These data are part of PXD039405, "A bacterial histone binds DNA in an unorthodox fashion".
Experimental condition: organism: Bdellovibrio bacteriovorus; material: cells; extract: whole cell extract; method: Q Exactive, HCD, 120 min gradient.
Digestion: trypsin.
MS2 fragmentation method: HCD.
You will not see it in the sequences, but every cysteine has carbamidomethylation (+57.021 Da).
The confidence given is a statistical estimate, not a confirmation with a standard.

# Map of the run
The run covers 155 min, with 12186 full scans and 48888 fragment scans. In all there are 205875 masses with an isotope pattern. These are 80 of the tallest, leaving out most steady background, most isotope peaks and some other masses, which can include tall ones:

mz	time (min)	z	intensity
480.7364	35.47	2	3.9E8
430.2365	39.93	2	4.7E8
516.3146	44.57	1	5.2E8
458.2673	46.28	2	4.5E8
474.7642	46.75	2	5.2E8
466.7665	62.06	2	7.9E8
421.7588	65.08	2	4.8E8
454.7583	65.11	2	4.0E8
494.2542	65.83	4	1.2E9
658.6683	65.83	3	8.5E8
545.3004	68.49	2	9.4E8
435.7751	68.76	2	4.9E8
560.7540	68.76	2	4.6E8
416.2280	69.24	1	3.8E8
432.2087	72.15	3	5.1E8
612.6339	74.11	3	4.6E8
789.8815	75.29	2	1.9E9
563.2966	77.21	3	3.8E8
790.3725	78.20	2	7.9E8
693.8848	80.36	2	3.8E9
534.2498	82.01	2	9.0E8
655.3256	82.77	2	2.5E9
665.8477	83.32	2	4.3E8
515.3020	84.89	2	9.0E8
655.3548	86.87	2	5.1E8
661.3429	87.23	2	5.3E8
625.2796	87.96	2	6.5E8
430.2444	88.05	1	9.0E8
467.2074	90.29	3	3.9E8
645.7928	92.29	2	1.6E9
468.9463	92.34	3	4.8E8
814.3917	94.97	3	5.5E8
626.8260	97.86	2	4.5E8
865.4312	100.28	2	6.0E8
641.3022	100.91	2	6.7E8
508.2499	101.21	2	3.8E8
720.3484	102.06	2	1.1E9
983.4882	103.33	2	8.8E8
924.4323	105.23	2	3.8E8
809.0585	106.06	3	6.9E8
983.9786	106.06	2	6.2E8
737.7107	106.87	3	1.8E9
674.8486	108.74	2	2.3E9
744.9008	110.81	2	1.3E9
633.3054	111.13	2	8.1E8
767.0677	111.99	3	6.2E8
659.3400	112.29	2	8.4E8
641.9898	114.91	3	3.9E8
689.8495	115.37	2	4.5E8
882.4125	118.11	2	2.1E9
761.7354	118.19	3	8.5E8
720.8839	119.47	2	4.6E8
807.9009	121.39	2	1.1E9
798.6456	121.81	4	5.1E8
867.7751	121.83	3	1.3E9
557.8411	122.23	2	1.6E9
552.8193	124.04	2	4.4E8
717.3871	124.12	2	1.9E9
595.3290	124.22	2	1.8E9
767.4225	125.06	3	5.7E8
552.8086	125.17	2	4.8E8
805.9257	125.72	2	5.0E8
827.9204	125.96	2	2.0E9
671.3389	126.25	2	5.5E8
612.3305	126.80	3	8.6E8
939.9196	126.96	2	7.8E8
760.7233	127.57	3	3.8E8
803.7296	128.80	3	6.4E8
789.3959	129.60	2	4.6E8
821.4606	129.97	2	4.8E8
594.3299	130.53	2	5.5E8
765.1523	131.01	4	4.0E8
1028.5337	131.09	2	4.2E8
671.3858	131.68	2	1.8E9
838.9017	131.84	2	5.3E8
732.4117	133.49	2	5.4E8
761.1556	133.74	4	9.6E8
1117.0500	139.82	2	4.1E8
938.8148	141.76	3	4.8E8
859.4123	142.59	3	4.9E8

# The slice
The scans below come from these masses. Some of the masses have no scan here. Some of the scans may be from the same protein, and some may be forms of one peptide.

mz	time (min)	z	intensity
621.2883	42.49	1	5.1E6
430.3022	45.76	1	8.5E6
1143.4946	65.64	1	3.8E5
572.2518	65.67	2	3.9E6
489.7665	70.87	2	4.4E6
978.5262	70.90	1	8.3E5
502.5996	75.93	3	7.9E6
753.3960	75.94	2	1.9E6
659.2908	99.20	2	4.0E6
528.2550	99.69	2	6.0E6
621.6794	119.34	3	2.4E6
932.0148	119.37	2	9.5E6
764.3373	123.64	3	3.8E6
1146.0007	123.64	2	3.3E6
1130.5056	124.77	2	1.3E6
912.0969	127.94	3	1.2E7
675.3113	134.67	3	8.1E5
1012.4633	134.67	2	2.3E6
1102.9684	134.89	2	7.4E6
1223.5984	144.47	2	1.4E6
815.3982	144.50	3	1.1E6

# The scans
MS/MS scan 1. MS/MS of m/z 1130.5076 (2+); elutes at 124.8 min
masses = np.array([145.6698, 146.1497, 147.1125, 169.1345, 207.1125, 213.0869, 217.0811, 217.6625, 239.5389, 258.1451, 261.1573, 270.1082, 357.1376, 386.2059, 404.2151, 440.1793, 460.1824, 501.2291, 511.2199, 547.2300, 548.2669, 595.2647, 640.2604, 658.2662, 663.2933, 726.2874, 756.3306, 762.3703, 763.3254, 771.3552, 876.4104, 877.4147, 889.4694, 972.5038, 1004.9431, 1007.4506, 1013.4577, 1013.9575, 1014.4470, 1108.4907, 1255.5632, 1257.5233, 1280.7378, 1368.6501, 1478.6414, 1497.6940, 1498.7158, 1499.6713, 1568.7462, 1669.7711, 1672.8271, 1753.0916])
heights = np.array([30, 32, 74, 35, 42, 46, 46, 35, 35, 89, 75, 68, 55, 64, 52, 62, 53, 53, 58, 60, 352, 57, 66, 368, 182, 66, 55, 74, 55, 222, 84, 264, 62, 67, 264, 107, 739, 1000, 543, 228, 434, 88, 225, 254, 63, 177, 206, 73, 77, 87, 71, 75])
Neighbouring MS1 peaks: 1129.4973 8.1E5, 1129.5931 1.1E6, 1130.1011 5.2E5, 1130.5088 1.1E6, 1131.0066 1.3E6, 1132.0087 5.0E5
Possible sequences: {"FSPN(+0.98)GSTAEIFTMNVDGSEQK": 0.90}
Ion assignments:
147.1125,y1
404.2151,y3
548.2669,y5
663.2933,y6
762.3703,y7
876.4104,y8
1007.4506,y9
1108.4907,y10
1255.5632,y11
1368.6501,y12
1497.6940,y13
1568.7462,y14
1669.7711,y15
1013.4577,y19 2+
763.3254,b8
258.1451,y2-NH3
386.2059,y3-H2O
1004.9431,y19-NH3 2+
207.1125,a2
213.0869,internal-PN(+0.98)
217.0811,internal-SE
270.1082,internal-PN(+0.98)G
1013.9575,y19 2+ 13C

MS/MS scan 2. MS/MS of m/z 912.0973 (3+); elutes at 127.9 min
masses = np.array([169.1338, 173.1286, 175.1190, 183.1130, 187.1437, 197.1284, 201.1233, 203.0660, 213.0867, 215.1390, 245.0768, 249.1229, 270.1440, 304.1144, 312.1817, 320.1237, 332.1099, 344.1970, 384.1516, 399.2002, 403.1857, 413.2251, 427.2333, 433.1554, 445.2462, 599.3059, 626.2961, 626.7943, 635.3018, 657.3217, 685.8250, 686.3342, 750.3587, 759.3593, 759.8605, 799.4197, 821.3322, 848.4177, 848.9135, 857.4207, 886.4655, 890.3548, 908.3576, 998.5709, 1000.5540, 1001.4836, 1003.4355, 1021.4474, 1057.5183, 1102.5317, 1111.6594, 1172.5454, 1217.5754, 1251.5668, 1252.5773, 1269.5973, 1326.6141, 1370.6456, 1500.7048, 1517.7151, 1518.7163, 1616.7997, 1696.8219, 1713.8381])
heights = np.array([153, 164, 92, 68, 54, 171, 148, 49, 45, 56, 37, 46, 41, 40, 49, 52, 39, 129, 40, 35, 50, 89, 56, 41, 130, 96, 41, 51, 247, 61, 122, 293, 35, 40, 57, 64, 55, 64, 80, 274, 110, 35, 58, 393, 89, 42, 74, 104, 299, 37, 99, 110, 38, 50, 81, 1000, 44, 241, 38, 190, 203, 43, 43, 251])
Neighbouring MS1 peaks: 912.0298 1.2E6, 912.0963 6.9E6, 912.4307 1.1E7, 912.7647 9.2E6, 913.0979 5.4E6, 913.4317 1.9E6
Possible sequences: {"VTSDEGFDGLPVFTPDGNSLSWTHR": 0.99}
Ion assignments:
175.1190,y1
312.1817,y2
413.2251,y3
599.3059,y4
686.3342,y5
799.4197,y6
1057.5183,y9
1172.5454,y10
1269.5973,y11
635.3018,y11 2+
1370.6456,y12
685.8250,y12 2+
1517.7151,y13
759.3593,y13 2+
1713.8381,y15
857.4207,y15 2+
201.1233,b2
403.1857,b4
908.3576,b9
1021.4474,b10
1217.5754,b12
1252.5773,y11-NH3
626.2961,y11-H2O 2+
626.7943,y11-NH3 2+
750.3587,y13-H2O 2+
1696.8219,y15-NH3
848.4177,y15-H2O 2+
848.9135,y15-NH3 2+
183.1130,b2-H2O
270.1440,b3-H2O
890.3548,b9-H2O
1003.4355,b10-H2O
173.1286,a2
169.1338,internal-PV-CO
197.1284,internal-PV
203.0660,internal-SD
213.0867,internal-PD
245.0768,internal-DE
249.1229,internal-FT
304.1144,internal-TSD
320.1237,internal-GFD
332.1099,internal-SDE
344.1970,internal-PVF
384.1516,internal-PDGN
433.1554,internal-TSDE
445.2462,internal-PVFT
657.3217,internal-PVFTPD
759.8605,y13 2+ 13C
1518.7163,y13 13C

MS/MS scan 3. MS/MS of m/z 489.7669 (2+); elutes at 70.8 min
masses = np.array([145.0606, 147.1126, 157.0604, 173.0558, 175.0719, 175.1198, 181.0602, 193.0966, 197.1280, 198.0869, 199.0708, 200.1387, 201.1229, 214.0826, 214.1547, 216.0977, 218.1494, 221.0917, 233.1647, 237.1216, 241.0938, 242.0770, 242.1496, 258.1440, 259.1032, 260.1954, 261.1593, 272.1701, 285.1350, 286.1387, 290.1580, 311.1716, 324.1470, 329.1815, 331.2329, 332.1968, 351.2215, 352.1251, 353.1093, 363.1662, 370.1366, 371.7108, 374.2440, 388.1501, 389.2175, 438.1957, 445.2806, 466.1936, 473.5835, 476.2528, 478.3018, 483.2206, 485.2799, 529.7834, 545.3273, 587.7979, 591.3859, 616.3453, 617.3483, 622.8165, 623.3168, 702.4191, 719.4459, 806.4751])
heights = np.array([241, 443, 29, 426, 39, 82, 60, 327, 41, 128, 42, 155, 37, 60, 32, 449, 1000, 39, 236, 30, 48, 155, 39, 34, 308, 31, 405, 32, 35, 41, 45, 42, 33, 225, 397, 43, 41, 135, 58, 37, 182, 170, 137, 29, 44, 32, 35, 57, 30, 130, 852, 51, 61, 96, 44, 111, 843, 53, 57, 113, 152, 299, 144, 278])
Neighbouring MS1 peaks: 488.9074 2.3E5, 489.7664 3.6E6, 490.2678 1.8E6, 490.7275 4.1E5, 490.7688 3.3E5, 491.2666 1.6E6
Possible sequences: {"GDSQIFIAK": 0.99}
Ion assignments:
147.1126,y1
218.1494,y2
331.2329,y3
478.3018,y4
591.3859,y5
719.4459,y6
806.4751,y7
173.0558,b2
388.1501,b4
200.1387,y2-H2O
201.1229,y2-NH3
702.4191,y6-NH3
242.0770,b3-H2O
370.1366,b4-H2O
483.2206,b5-H2O
145.0606,a2
198.0869,internal-SQ-H2O
214.1547,internal-QI-CO
216.0977,internal-SQ
233.1647,internal-IF-CO
242.1496,internal-QI
261.1593,internal-IF
311.1716,internal-SQI-H2O
329.1815,internal-SQI
332.1968,internal-FIA
374.2440,internal-IFI
389.2175,internal-QIF
445.2806,internal-IFIA
476.2528,internal-SQIF

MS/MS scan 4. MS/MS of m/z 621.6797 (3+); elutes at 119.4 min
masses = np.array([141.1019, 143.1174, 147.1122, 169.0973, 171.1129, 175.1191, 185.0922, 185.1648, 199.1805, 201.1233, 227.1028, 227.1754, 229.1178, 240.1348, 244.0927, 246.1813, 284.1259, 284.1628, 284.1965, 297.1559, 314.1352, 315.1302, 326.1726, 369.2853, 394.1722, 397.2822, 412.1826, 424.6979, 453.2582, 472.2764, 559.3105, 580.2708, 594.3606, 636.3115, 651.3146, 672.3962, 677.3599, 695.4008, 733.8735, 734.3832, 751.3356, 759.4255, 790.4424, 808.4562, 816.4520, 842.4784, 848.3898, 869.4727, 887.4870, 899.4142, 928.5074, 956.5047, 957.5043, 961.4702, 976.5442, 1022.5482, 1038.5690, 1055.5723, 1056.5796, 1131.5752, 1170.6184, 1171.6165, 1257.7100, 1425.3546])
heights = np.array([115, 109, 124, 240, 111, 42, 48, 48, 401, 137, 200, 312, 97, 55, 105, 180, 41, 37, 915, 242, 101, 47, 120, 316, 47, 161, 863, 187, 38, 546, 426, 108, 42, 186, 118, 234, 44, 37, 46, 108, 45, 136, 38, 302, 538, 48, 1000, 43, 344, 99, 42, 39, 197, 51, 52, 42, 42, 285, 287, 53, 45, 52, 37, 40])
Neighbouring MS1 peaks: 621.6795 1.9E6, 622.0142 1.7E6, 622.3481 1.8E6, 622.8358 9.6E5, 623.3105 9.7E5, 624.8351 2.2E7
Possible sequences: {"LLGLPAQDPAAGSLSPEVK": 0.99}
Ion assignments:
147.1122,y1
246.1813,y2
472.2764,y4
559.3105,y5
672.3962,y6
759.4255,y7
816.4520,y8
887.4870,y9
1055.5723,y11
1170.6184,y12
733.8735,y15 2+
227.1754,b2
284.1965,b3
397.2822,b4
808.4562,b8
976.5442,b10
869.4727,y9-H2O
790.4424,b8-H2O
199.1805,a2
369.2853,a4
141.1019,internal-PA-CO
143.1174,internal-LG-CO
169.0973,internal-PA
171.1129,internal-LG
185.0922,internal-SP
201.1233,internal-SL
227.1028,internal-PE
229.1178,internal-EV
240.1348,internal-PAA
244.0927,internal-QD
284.1259,internal-DPA
297.1559,internal-PAQ
314.1352,internal-SPE
315.1302,internal-AQD
326.1726,internal-PEV
412.1826,internal-PAQD
580.2708,internal-PAQDPA
1056.5796,y11 13C
1171.6165,y12 13C

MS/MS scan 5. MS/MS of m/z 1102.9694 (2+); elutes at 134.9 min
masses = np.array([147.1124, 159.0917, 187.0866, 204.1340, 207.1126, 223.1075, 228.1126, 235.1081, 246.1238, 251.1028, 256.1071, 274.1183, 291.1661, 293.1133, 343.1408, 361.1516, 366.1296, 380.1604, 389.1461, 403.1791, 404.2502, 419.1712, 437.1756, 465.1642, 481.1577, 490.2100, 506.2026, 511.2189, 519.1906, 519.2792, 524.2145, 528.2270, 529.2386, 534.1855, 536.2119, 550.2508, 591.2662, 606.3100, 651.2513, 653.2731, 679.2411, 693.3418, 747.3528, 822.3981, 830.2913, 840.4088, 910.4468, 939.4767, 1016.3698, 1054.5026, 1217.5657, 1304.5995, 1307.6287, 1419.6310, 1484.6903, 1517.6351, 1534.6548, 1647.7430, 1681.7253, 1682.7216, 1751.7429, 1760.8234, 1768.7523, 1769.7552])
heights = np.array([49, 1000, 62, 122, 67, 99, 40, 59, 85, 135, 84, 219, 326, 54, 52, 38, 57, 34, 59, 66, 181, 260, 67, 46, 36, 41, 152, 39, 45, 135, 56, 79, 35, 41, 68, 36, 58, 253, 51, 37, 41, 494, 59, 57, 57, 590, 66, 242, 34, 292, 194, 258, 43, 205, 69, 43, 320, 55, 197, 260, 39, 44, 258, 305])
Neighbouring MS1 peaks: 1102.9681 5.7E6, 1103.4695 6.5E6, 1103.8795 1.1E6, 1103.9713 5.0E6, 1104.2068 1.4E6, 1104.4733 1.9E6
Possible sequences: {"YSWSFDDSYDVFSSDLSGK": 0.99}
Ion assignments:
147.1124,y1
204.1340,y2
291.1661,y3
404.2502,y4
519.2792,y5
606.3100,y6
693.3418,y7
840.4088,y8
939.4767,y9
1054.5026,y10
1217.5657,y11
1304.5995,y12
1419.6310,y13
1534.6548,y14
1681.7253,y15
1768.7523,y16
251.1028,b2
524.2145,b4
822.3981,y8-H2O
1517.6351,y14-NH3
419.1712,b3-H2O
506.2026,b4-H2O
653.2731,b5-H2O
223.1075,a2
207.1126,internal-SF-CO
235.1081,internal-SF
246.1238,internal-SW-CO
256.1071,internal-SW-H2O
274.1183,internal-SW
343.1408,internal-SWS-H2O
361.1516,internal-SWS
366.1296,internal-DSY
403.1791,internal-SSDL
465.1642,internal-SFDD
481.1577,internal-DDSY
536.2119,internal-WSFD
159.0917,imm(W)
1682.7216,y15 13C
1769.7552,y16 13C

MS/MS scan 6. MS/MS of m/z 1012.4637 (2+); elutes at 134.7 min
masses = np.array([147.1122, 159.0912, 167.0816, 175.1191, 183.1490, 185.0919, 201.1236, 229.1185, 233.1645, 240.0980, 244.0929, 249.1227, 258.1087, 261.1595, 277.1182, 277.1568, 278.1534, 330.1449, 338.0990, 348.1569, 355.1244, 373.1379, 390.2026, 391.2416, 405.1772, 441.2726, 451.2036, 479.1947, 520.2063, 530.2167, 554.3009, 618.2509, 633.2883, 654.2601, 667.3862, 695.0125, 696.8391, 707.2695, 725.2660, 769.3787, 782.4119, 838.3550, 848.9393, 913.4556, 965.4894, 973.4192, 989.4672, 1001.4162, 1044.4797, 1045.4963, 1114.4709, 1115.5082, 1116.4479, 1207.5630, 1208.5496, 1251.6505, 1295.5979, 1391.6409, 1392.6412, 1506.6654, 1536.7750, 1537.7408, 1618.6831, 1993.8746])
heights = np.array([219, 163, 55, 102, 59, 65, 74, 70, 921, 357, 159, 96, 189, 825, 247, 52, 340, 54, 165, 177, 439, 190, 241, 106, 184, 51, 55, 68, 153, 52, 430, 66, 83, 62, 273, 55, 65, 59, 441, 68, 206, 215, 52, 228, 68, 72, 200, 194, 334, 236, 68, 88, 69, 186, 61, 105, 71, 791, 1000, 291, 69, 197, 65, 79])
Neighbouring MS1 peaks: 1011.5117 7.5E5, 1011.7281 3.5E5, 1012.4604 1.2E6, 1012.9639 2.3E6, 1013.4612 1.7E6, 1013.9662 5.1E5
Possible sequences: {"LFEQDPSYMMDIYIMK": 0.99}
Ion assignments:
147.1122,y1
278.1534,y2
391.2416,y3
554.3009,y4
667.3862,y5
782.4119,y6
913.4556,y7
1207.5630,y9
1391.6409,y11
1506.6654,y12
261.1595,b2
390.2026,b3
633.2883,b5
233.1645,a2
167.0816,internal-PS-H2O
185.0919,internal-PS
201.1236,internal-DI-CO
229.1185,internal-DI
240.0980,internal-EQ-H2O
244.0929,internal-QD
249.1227,internal-FE-CO
258.1087,internal-EQ
277.1182,internal-FE
277.1568,internal-IY
330.1449,internal-PSY-H2O
348.1569,internal-PSY
355.1244,internal-EQD-H2O
373.1379,internal-EQD
405.1772,internal-FEQ
479.1947,internal-PSYM
520.2063,internal-FEQD
725.2660,internal-PSYMMD
1392.6412,y11 13C

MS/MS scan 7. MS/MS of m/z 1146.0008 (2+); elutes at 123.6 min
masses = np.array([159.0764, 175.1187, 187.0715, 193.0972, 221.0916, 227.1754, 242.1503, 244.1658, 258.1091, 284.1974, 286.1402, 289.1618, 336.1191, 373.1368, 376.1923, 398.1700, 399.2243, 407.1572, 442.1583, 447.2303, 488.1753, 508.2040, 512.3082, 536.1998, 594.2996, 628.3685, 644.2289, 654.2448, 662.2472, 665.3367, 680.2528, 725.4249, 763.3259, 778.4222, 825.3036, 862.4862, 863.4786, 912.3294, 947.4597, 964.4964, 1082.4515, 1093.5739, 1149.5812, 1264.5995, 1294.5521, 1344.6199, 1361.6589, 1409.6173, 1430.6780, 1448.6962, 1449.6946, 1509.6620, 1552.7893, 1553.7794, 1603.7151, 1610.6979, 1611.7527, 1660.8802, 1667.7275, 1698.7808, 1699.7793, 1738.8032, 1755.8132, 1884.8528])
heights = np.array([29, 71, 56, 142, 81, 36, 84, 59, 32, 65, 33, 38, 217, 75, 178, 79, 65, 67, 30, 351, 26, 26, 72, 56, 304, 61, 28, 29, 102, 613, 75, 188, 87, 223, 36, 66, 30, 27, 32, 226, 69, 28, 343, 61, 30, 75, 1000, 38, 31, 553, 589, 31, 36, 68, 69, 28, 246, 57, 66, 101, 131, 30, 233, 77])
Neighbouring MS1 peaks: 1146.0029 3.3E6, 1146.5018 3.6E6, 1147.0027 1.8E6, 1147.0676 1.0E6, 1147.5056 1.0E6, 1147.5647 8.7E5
Possible sequences: {"GYDAEGSYSPDGQWIAFASNR": 0.99}
Ion assignments:
175.1187,y1
289.1618,y2
376.1923,y3
447.2303,y4
594.2996,y5
665.3367,y6
778.4222,y7
964.4964,y8
1149.5812,y10
1264.5995,y11
1361.6589,y12
1448.6962,y13
1611.7527,y14
1698.7808,y15
1755.8132,y16
1884.8528,y17
221.0916,b2
336.1191,b3
407.1572,b4
536.1998,b5
680.2528,b7
1344.6199,y12-NH3
1430.6780,y13-H2O
662.2472,b7-H2O
825.3036,b8-H2O
912.3294,b9-H2O
193.0972,a2
508.2040,a5
159.0764,internal-AS
187.0715,internal-DA
258.1091,internal-AEG
373.1368,internal-DAEG
398.1700,internal-PDGQ
1449.6946,y13 13C
1699.7793,y15 13C

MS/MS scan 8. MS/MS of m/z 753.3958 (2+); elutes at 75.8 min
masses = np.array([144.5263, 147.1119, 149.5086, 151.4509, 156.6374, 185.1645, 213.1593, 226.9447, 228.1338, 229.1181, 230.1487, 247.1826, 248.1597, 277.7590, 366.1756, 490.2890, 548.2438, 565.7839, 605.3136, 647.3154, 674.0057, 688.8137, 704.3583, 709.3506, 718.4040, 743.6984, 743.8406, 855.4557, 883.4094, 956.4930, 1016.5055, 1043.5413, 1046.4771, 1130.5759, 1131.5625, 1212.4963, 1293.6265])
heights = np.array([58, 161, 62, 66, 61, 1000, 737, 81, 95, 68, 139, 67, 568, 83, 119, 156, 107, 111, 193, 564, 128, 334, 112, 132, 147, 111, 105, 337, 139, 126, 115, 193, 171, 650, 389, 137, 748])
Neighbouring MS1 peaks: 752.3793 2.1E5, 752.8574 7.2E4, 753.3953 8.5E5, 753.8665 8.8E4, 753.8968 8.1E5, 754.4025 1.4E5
Possible sequences: {"VLYSSTHLDLETK": 0.99}
Ion assignments:
147.1119,y1
248.1597,y2
490.2890,y4
605.3136,y5
718.4040,y6
855.4557,y7
956.4930,y8
1043.5413,y9
1130.5759,y10
565.7839,y10 2+
1293.6265,y11
647.3154,y11 2+
213.1593,b2
1016.5055,b9
230.1487,y2-H2O
185.1645,a2
229.1181,internal-LD
366.1756,internal-HLD

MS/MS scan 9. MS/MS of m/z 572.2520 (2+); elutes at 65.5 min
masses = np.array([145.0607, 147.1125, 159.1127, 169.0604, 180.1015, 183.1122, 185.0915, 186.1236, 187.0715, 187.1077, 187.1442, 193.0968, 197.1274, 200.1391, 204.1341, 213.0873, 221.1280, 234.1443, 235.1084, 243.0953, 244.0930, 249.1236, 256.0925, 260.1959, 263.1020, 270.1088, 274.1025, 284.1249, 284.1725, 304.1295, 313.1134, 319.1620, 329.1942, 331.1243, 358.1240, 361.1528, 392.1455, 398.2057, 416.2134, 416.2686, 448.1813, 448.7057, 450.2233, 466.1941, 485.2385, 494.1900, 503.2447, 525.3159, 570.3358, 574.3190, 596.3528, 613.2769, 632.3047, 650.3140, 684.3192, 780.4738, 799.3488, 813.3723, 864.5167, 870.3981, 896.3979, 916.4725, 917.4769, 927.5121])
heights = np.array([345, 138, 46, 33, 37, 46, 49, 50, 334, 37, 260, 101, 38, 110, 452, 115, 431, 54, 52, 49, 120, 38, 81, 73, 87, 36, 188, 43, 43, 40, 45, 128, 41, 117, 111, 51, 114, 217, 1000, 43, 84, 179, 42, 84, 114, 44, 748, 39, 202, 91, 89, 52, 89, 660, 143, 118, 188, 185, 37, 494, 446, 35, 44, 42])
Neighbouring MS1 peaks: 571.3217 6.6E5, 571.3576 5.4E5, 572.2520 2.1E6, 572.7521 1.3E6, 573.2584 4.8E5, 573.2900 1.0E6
Possible sequences: {"SGEGYFSPDGK": 0.99}
Ion assignments:
147.1125,y1
204.1341,y2
319.1620,y3
416.2134,y4
503.2447,y5
650.3140,y6
813.3723,y7
870.3981,y8
145.0607,b2
274.1025,b3
331.1243,b4
494.1900,b5
186.1236,y2-H2O
187.1077,y2-NH3
398.2057,y4-H2O
485.2385,y5-H2O
632.3047,y6-H2O
256.0925,b3-H2O
313.1134,b4-H2O
466.1941,a5
169.0604,internal-GE-H2O
185.0915,internal-SP
187.0715,internal-GE
213.0873,internal-PD
235.1084,internal-FS
244.0930,internal-GEG
270.1088,internal-PDG

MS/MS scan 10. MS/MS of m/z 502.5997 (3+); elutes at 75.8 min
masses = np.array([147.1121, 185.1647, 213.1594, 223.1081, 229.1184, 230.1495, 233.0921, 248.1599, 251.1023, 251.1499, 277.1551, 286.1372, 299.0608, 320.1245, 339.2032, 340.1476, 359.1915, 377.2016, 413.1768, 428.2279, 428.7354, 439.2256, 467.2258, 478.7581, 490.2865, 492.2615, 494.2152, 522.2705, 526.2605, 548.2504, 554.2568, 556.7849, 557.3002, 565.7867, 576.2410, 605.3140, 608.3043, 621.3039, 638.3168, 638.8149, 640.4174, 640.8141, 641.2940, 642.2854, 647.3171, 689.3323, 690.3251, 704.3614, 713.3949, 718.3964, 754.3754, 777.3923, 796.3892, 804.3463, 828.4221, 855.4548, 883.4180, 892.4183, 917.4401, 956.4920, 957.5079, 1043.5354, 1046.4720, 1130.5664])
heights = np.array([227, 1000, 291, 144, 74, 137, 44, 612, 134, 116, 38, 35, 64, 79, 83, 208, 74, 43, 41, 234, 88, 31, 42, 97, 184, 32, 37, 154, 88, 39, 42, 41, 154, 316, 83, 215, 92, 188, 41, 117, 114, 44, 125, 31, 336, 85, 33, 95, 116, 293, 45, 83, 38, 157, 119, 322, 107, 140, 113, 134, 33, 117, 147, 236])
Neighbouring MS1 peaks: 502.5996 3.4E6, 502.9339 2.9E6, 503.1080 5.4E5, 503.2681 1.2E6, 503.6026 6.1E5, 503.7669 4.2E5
The same neutral mass as scan 8, at another charge and at about the same time. Shared peaks include that scan's y4, y5, y6, y7, y9, y10, y10 2+ and y11 2+.
Possible sequences: {"VLYSSTHLDLETK": 0.99}
Ion assignments:
147.1121,y1
248.1599,y2
377.2016,y3
490.2865,y4
605.3140,y5
718.3964,y6
855.4548,y7
428.2279,y7 2+
478.7581,y8 2+
1043.5354,y9
522.2705,y9 2+
1130.5664,y10
565.7867,y10 2+
647.3171,y11 2+
213.1594,b2
230.1495,y2-H2O
359.1915,y3-H2O
556.7849,y10-H2O 2+
638.3168,y11-H2O 2+
185.1647,a2
223.1081,internal-YS-CO
229.1184,internal-LD
233.0921,internal-YS-H2O
251.1023,internal-YS
251.1499,internal-HL
277.1551,internal-LY
413.1768,internal-SSTH
439.2256,internal-STHL
467.2258,internal-THLD

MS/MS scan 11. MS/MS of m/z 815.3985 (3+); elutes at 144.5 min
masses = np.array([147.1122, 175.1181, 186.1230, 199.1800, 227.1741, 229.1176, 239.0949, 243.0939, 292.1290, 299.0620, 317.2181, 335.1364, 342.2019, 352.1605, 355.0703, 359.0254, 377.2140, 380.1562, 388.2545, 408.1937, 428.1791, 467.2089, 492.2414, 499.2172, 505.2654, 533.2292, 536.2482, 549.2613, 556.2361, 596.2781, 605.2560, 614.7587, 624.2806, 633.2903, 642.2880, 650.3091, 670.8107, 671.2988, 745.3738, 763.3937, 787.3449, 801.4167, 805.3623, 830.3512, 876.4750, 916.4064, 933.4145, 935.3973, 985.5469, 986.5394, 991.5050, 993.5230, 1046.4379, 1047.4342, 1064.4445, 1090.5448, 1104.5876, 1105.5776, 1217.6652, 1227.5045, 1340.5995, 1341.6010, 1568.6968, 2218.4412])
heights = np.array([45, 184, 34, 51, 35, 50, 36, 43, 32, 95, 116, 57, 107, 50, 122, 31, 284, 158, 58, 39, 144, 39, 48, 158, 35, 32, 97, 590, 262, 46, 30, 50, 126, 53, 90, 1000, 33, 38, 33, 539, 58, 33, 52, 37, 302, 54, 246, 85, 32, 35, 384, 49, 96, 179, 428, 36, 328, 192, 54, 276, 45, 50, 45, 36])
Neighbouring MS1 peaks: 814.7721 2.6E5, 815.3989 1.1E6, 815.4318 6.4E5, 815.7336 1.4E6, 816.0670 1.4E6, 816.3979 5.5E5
Possible sequences: {"EPGNPFYQMYILDLITGDTTR": 0.99}
Ion assignments:
175.1181,y1
377.2140,y3
492.2414,y4
549.2613,y5
650.3091,y6
763.3937,y7
876.4750,y8
991.5050,y9
1104.5876,y10
1217.6652,y11
642.2880,b6
805.3623,b7
933.4145,b8
1064.4445,b9
1227.5045,b10
1340.5995,b11
1568.6968,b13
633.2903,y6-NH3
745.3738,y7-H2O
380.1562,b4-H2O
624.2806,b6-H2O
787.3449,b7-H2O
1046.4379,b9-H2O
1047.4342,b9-NH3
199.1800,internal-IL-CO
227.1741,internal-IL
229.1176,internal-LD
292.1290,internal-YQ
342.2019,internal-ILD
408.1937,internal-PFY
505.2654,internal-YILD
536.2482,internal-PFYQ
830.3512,internal-PFYQMY
1341.6010,b11 13C

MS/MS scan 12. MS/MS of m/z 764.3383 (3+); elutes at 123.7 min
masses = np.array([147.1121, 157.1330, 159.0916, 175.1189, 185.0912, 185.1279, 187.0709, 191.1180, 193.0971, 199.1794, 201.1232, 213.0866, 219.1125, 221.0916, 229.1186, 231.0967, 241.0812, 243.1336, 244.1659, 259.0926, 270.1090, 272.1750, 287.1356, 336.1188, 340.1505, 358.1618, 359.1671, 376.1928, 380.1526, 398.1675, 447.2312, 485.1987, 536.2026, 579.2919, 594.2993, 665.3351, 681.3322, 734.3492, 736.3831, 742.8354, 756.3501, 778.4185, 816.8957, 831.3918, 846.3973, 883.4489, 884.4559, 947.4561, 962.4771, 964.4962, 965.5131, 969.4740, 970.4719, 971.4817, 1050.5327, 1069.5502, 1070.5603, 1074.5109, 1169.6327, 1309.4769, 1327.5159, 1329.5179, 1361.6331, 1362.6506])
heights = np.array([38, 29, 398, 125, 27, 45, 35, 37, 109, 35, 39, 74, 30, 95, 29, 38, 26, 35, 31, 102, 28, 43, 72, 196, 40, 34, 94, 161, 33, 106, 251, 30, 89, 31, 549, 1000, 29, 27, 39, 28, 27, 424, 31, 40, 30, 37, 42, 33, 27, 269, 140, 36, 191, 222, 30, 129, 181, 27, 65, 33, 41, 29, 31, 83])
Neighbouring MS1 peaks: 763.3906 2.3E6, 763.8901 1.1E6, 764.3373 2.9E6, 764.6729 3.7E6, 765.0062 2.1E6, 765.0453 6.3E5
The same neutral mass as scan 7, at another charge and at about the same time. The peaks in common include scan 7's b5, y1, y3, y4, y5, y6, y7 and y8.
Possible sequences: {"GYDAEGSYSPDGQWIAFASNR": 0.99}
Ion assignments:
175.1189,y1
376.1928,y3
447.2312,y4
594.2993,y5
665.3351,y6
778.4185,y7
964.4962,y8
681.3322,y12 2+
221.0916,b2
336.1188,b3
536.2026,b5
1327.5159,b13
359.1671,y3-NH3
193.0971,a2
157.1330,internal-IA-CO
185.0912,internal-SP
185.1279,internal-IA
187.0709,internal-DA
191.1180,internal-AF-CO
213.0866,internal-PD
219.1125,internal-AF
270.1090,internal-PDG
398.1675,internal-PDGQ
159.0916,imm(W)

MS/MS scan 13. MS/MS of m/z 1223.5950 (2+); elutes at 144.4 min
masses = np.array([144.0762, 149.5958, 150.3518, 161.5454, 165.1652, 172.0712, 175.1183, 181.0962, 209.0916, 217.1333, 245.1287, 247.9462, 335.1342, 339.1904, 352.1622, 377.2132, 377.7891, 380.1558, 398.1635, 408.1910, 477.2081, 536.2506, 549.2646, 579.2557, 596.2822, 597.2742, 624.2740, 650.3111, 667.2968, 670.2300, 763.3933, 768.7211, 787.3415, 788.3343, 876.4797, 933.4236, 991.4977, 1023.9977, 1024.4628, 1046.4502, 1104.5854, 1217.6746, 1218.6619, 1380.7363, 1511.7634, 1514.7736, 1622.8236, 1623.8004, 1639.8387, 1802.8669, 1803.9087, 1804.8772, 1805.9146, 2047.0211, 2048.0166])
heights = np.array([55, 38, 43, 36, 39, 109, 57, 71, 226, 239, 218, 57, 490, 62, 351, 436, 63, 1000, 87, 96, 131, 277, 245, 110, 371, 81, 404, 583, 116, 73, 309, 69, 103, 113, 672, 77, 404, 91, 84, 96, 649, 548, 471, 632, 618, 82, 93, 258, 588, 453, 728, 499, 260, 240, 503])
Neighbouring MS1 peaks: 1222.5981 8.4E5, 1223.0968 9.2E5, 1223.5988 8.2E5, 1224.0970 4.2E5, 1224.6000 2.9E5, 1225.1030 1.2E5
Possible sequences: {"EPGNPFYQMYILDLITGDTTR with an M+2 precursor": 0.99}
Ion assignments:
175.1183,y1
377.2132,y3
549.2646,y5
650.3111,y6
763.3933,y7
876.4797,y8
991.4977,y9
1104.5854,y10
1217.6746,y11
1380.7363,y12
1511.7634,y13
1639.8387,y14
1802.8669,y15
2047.0211,y17
1023.9977,y17 2+
398.1635,b4
933.4236,b8
1622.8236,y14-NH3
209.0916,b2-H2O
380.1558,b4-H2O
477.2081,b5-H2O
624.2740,b6-H2O
787.3415,b7-H2O
788.3343,b7-NH3
1046.4502,b9-H2O
144.0762,internal-GN-CO
172.0712,internal-GN
217.1333,internal-PF-CO
245.1287,internal-PF
408.1910,internal-PFY
536.2506,internal-PFYQ
2048.0166,y17 13C

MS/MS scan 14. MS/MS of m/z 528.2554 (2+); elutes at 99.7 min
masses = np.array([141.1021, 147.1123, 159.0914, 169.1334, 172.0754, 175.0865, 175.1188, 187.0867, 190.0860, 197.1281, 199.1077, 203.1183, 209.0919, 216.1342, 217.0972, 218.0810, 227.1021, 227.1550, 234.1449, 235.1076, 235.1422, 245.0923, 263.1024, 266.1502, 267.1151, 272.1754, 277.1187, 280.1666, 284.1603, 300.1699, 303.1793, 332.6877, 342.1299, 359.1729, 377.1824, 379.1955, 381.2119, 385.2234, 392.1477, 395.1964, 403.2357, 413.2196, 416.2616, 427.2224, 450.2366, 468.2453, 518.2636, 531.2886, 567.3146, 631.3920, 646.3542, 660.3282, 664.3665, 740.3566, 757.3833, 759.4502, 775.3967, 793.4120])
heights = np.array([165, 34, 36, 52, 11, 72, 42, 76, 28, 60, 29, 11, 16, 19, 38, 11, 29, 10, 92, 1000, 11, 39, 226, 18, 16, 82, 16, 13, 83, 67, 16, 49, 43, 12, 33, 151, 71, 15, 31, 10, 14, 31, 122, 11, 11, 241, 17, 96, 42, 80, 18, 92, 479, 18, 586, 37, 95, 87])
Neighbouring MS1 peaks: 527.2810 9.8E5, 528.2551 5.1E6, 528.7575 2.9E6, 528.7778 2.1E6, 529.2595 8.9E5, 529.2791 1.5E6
Possible sequences: {"DFEPVSFSK": 0.99}
Ion assignments:
147.1123,y1
234.1449,y2
381.2119,y3
468.2453,y4
567.3146,y5
284.1603,y5 2+
664.3665,y6
332.6877,y6 2+
793.4120,y7
263.1024,b2
392.1477,b3
216.1342,y2-H2O
450.2366,y4-H2O
646.3542,y6-H2O
775.3967,y7-H2O
245.0923,b2-H2O
235.1076,a2
169.1334,internal-PV-CO
197.1281,internal-PV
199.1077,internal-EP-CO
209.0919,internal-EP-H2O
227.1021,internal-EP
277.1187,internal-FE
518.2636,internal-PVSFS
Likely co-fragmented peptide: LWPEDIGAR [z=2] - y1 175.1188, b2 300.1699, y3 303.1793, y4 416.2616, y5 531.2886, y6 660.3282, y7 757.3833

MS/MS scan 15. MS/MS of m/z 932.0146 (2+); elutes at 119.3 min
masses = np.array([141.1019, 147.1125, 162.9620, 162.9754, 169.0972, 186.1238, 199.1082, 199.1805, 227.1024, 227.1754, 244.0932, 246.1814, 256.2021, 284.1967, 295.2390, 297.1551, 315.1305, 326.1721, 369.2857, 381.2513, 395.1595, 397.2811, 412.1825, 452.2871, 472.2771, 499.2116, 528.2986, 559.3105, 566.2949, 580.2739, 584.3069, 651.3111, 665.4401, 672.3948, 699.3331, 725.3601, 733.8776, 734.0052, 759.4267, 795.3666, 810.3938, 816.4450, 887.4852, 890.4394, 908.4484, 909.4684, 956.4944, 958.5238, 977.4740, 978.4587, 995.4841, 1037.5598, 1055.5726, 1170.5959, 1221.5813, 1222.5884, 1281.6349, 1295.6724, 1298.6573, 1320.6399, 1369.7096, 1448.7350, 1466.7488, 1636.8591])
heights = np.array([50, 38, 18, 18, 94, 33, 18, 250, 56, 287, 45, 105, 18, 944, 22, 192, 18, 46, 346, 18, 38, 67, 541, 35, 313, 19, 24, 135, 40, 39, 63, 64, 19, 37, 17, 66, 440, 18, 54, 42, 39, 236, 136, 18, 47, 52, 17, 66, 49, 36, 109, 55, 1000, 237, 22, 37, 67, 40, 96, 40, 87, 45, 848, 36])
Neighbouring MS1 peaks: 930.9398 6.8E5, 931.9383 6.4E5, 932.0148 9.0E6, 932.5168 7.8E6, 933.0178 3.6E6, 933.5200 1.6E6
The same neutral mass as scan 4, in a different charge state and at about the same time. The peaks in common include scan 4's y5, y6, y7, y8, y9, y11, y12 and y15 2+.
Possible sequences: {"LLGLPAQDPAAGSLSPEVK": 0.99}
Ion assignments:
147.1125,y1
246.1814,y2
472.2771,y4
559.3105,y5
672.3948,y6
759.4267,y7
816.4450,y8
887.4852,y9
958.5238,y10
1055.5726,y11
1170.5959,y12
1298.6573,y13
1369.7096,y14
1466.7488,y15
733.8776,y15 2+
1636.8591,y17
227.1754,b2
284.1967,b3
397.2811,b4
1037.5598,y11-H2O
1281.6349,y13-NH3
1448.7350,y15-H2O
725.3601,y15-NH3 2+
199.1805,a2
256.2021,a3
369.2857,a4
141.1019,internal-PA-CO
169.0972,internal-PA
199.1082,internal-PE-CO
227.1024,internal-PE
244.0932,internal-QD
297.1551,internal-PAQ
315.1305,internal-AQD
326.1721,internal-PEV
381.2513,internal-LGLP
412.1825,internal-PAQD
580.2739,internal-PAQDPA

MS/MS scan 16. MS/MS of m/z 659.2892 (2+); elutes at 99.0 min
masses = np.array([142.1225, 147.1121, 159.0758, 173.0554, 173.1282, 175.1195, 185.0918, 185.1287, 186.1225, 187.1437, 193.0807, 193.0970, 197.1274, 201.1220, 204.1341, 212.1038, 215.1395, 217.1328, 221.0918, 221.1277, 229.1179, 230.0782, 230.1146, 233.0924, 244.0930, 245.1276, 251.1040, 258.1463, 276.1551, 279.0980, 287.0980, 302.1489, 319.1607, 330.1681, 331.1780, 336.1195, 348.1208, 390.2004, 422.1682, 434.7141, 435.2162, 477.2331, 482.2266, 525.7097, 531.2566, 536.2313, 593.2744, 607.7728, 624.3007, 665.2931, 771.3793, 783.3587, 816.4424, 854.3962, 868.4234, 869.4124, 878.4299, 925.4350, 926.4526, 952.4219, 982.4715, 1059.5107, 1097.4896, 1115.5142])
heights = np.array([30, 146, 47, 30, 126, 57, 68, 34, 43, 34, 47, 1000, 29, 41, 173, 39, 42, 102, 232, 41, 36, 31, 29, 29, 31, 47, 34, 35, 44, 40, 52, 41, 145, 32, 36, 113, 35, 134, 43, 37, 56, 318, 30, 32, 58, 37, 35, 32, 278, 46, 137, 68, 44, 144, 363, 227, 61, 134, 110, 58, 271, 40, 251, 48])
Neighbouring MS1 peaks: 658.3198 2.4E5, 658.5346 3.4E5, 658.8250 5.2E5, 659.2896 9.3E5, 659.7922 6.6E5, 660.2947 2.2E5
Possible sequences: {"GYDGGPFFSADGK": 0.99}
Ion assignments:
147.1121,y1
204.1341,y2
319.1607,y3
390.2004,y4
477.2331,y5
624.3007,y6
771.3793,y7
868.4234,y8
434.7141,y8 2+
925.4350,y9
982.4715,y10
1097.4896,y11
221.0918,b2
336.1195,b3
186.1225,y2-H2O
193.0970,a2
159.0758,internal-SA
173.0554,internal-DG
212.1038,internal-GGP
217.1328,internal-PF-CO
230.0782,internal-DGG
244.0930,internal-ADG
245.1276,internal-PF
251.1040,internal-YD-CO
279.0980,internal-YD
302.1489,internal-GPF
665.2931,internal-PFFSAD

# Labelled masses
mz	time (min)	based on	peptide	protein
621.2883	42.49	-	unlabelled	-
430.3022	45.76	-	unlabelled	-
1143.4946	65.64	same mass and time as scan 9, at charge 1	SGEGYFSPDGK	Component of the Tol biopolymer transport system (Q6MLF8)
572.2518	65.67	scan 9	SGEGYFSPDGK	Component of the Tol biopolymer transport system (Q6MLF8)
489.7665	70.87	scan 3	GDSQIFIAK	Component of the Tol biopolymer transport system (Q6MLF8)
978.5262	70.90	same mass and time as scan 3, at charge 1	GDSQIFIAK	Component of the Tol biopolymer transport system (Q6MLF8)
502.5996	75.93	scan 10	VLYSSTHLDLETK	Component of the Tol biopolymer transport system (Q6MLF8)
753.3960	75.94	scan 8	VLYSSTHLDLETK	Component of the Tol biopolymer transport system (Q6MLF8)
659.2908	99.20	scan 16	GYDGGPFFSADGK	Component of the Tol biopolymer transport system (Q6MLF8)
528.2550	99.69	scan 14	DFEPVSFSK	Component of the Tol biopolymer transport system (Q6MLF8)
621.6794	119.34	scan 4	LLGLPAQDPAAGSLSPEVK	Component of the Tol biopolymer transport system (Q6MLF8)
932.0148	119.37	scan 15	LLGLPAQDPAAGSLSPEVK	Component of the Tol biopolymer transport system (Q6MLF8)
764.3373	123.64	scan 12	GYDAEGSYSPDGQWIAFASNR	Component of the Tol biopolymer transport system (Q6MLF8)
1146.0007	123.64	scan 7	GYDAEGSYSPDGQWIAFASNR	Component of the Tol biopolymer transport system (Q6MLF8)
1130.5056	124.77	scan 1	FSPN(+0.98)GSTAEIFTMNVDGSEQK	Component of the Tol biopolymer transport system (Q6MLF8)
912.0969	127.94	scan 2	VTSDEGFDGLPVFTPDGNSLSWTHR	Component of the Tol biopolymer transport system (Q6MLF8)
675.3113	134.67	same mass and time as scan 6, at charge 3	LFEQDPSYMMDIYIMK	Component of the Tol biopolymer transport system (Q6MLF8)
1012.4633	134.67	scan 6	LFEQDPSYMMDIYIMK	Component of the Tol biopolymer transport system (Q6MLF8)
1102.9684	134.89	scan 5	YSWSFDDSYDVFSSDLSGK	Component of the Tol biopolymer transport system (Q6MLF8)
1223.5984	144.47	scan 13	EPGNPFYQMYILDLITGDTTR with an M+2 precursor	Component of the Tol biopolymer transport system (Q6MLF8)
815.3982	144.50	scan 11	EPGNPFYQMYILDLITGDTTR	Component of the Tol biopolymer transport system (Q6MLF8)

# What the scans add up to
- Scans 1, 2, 3, 4, 5, 6, 7, 8, 9, 10, 11, 12, 13, 14, 15 and 16: 12 peptides of Component of the Tol biopolymer transport system (Bd2053, Q6MLF8). These scans cover residues 64-74, 83-103, 123-135, 153-171, 181-201, 215-230, 244-256, 263-283, 332-356, 360-368, 377-395 and 479-487 of its 974 residues.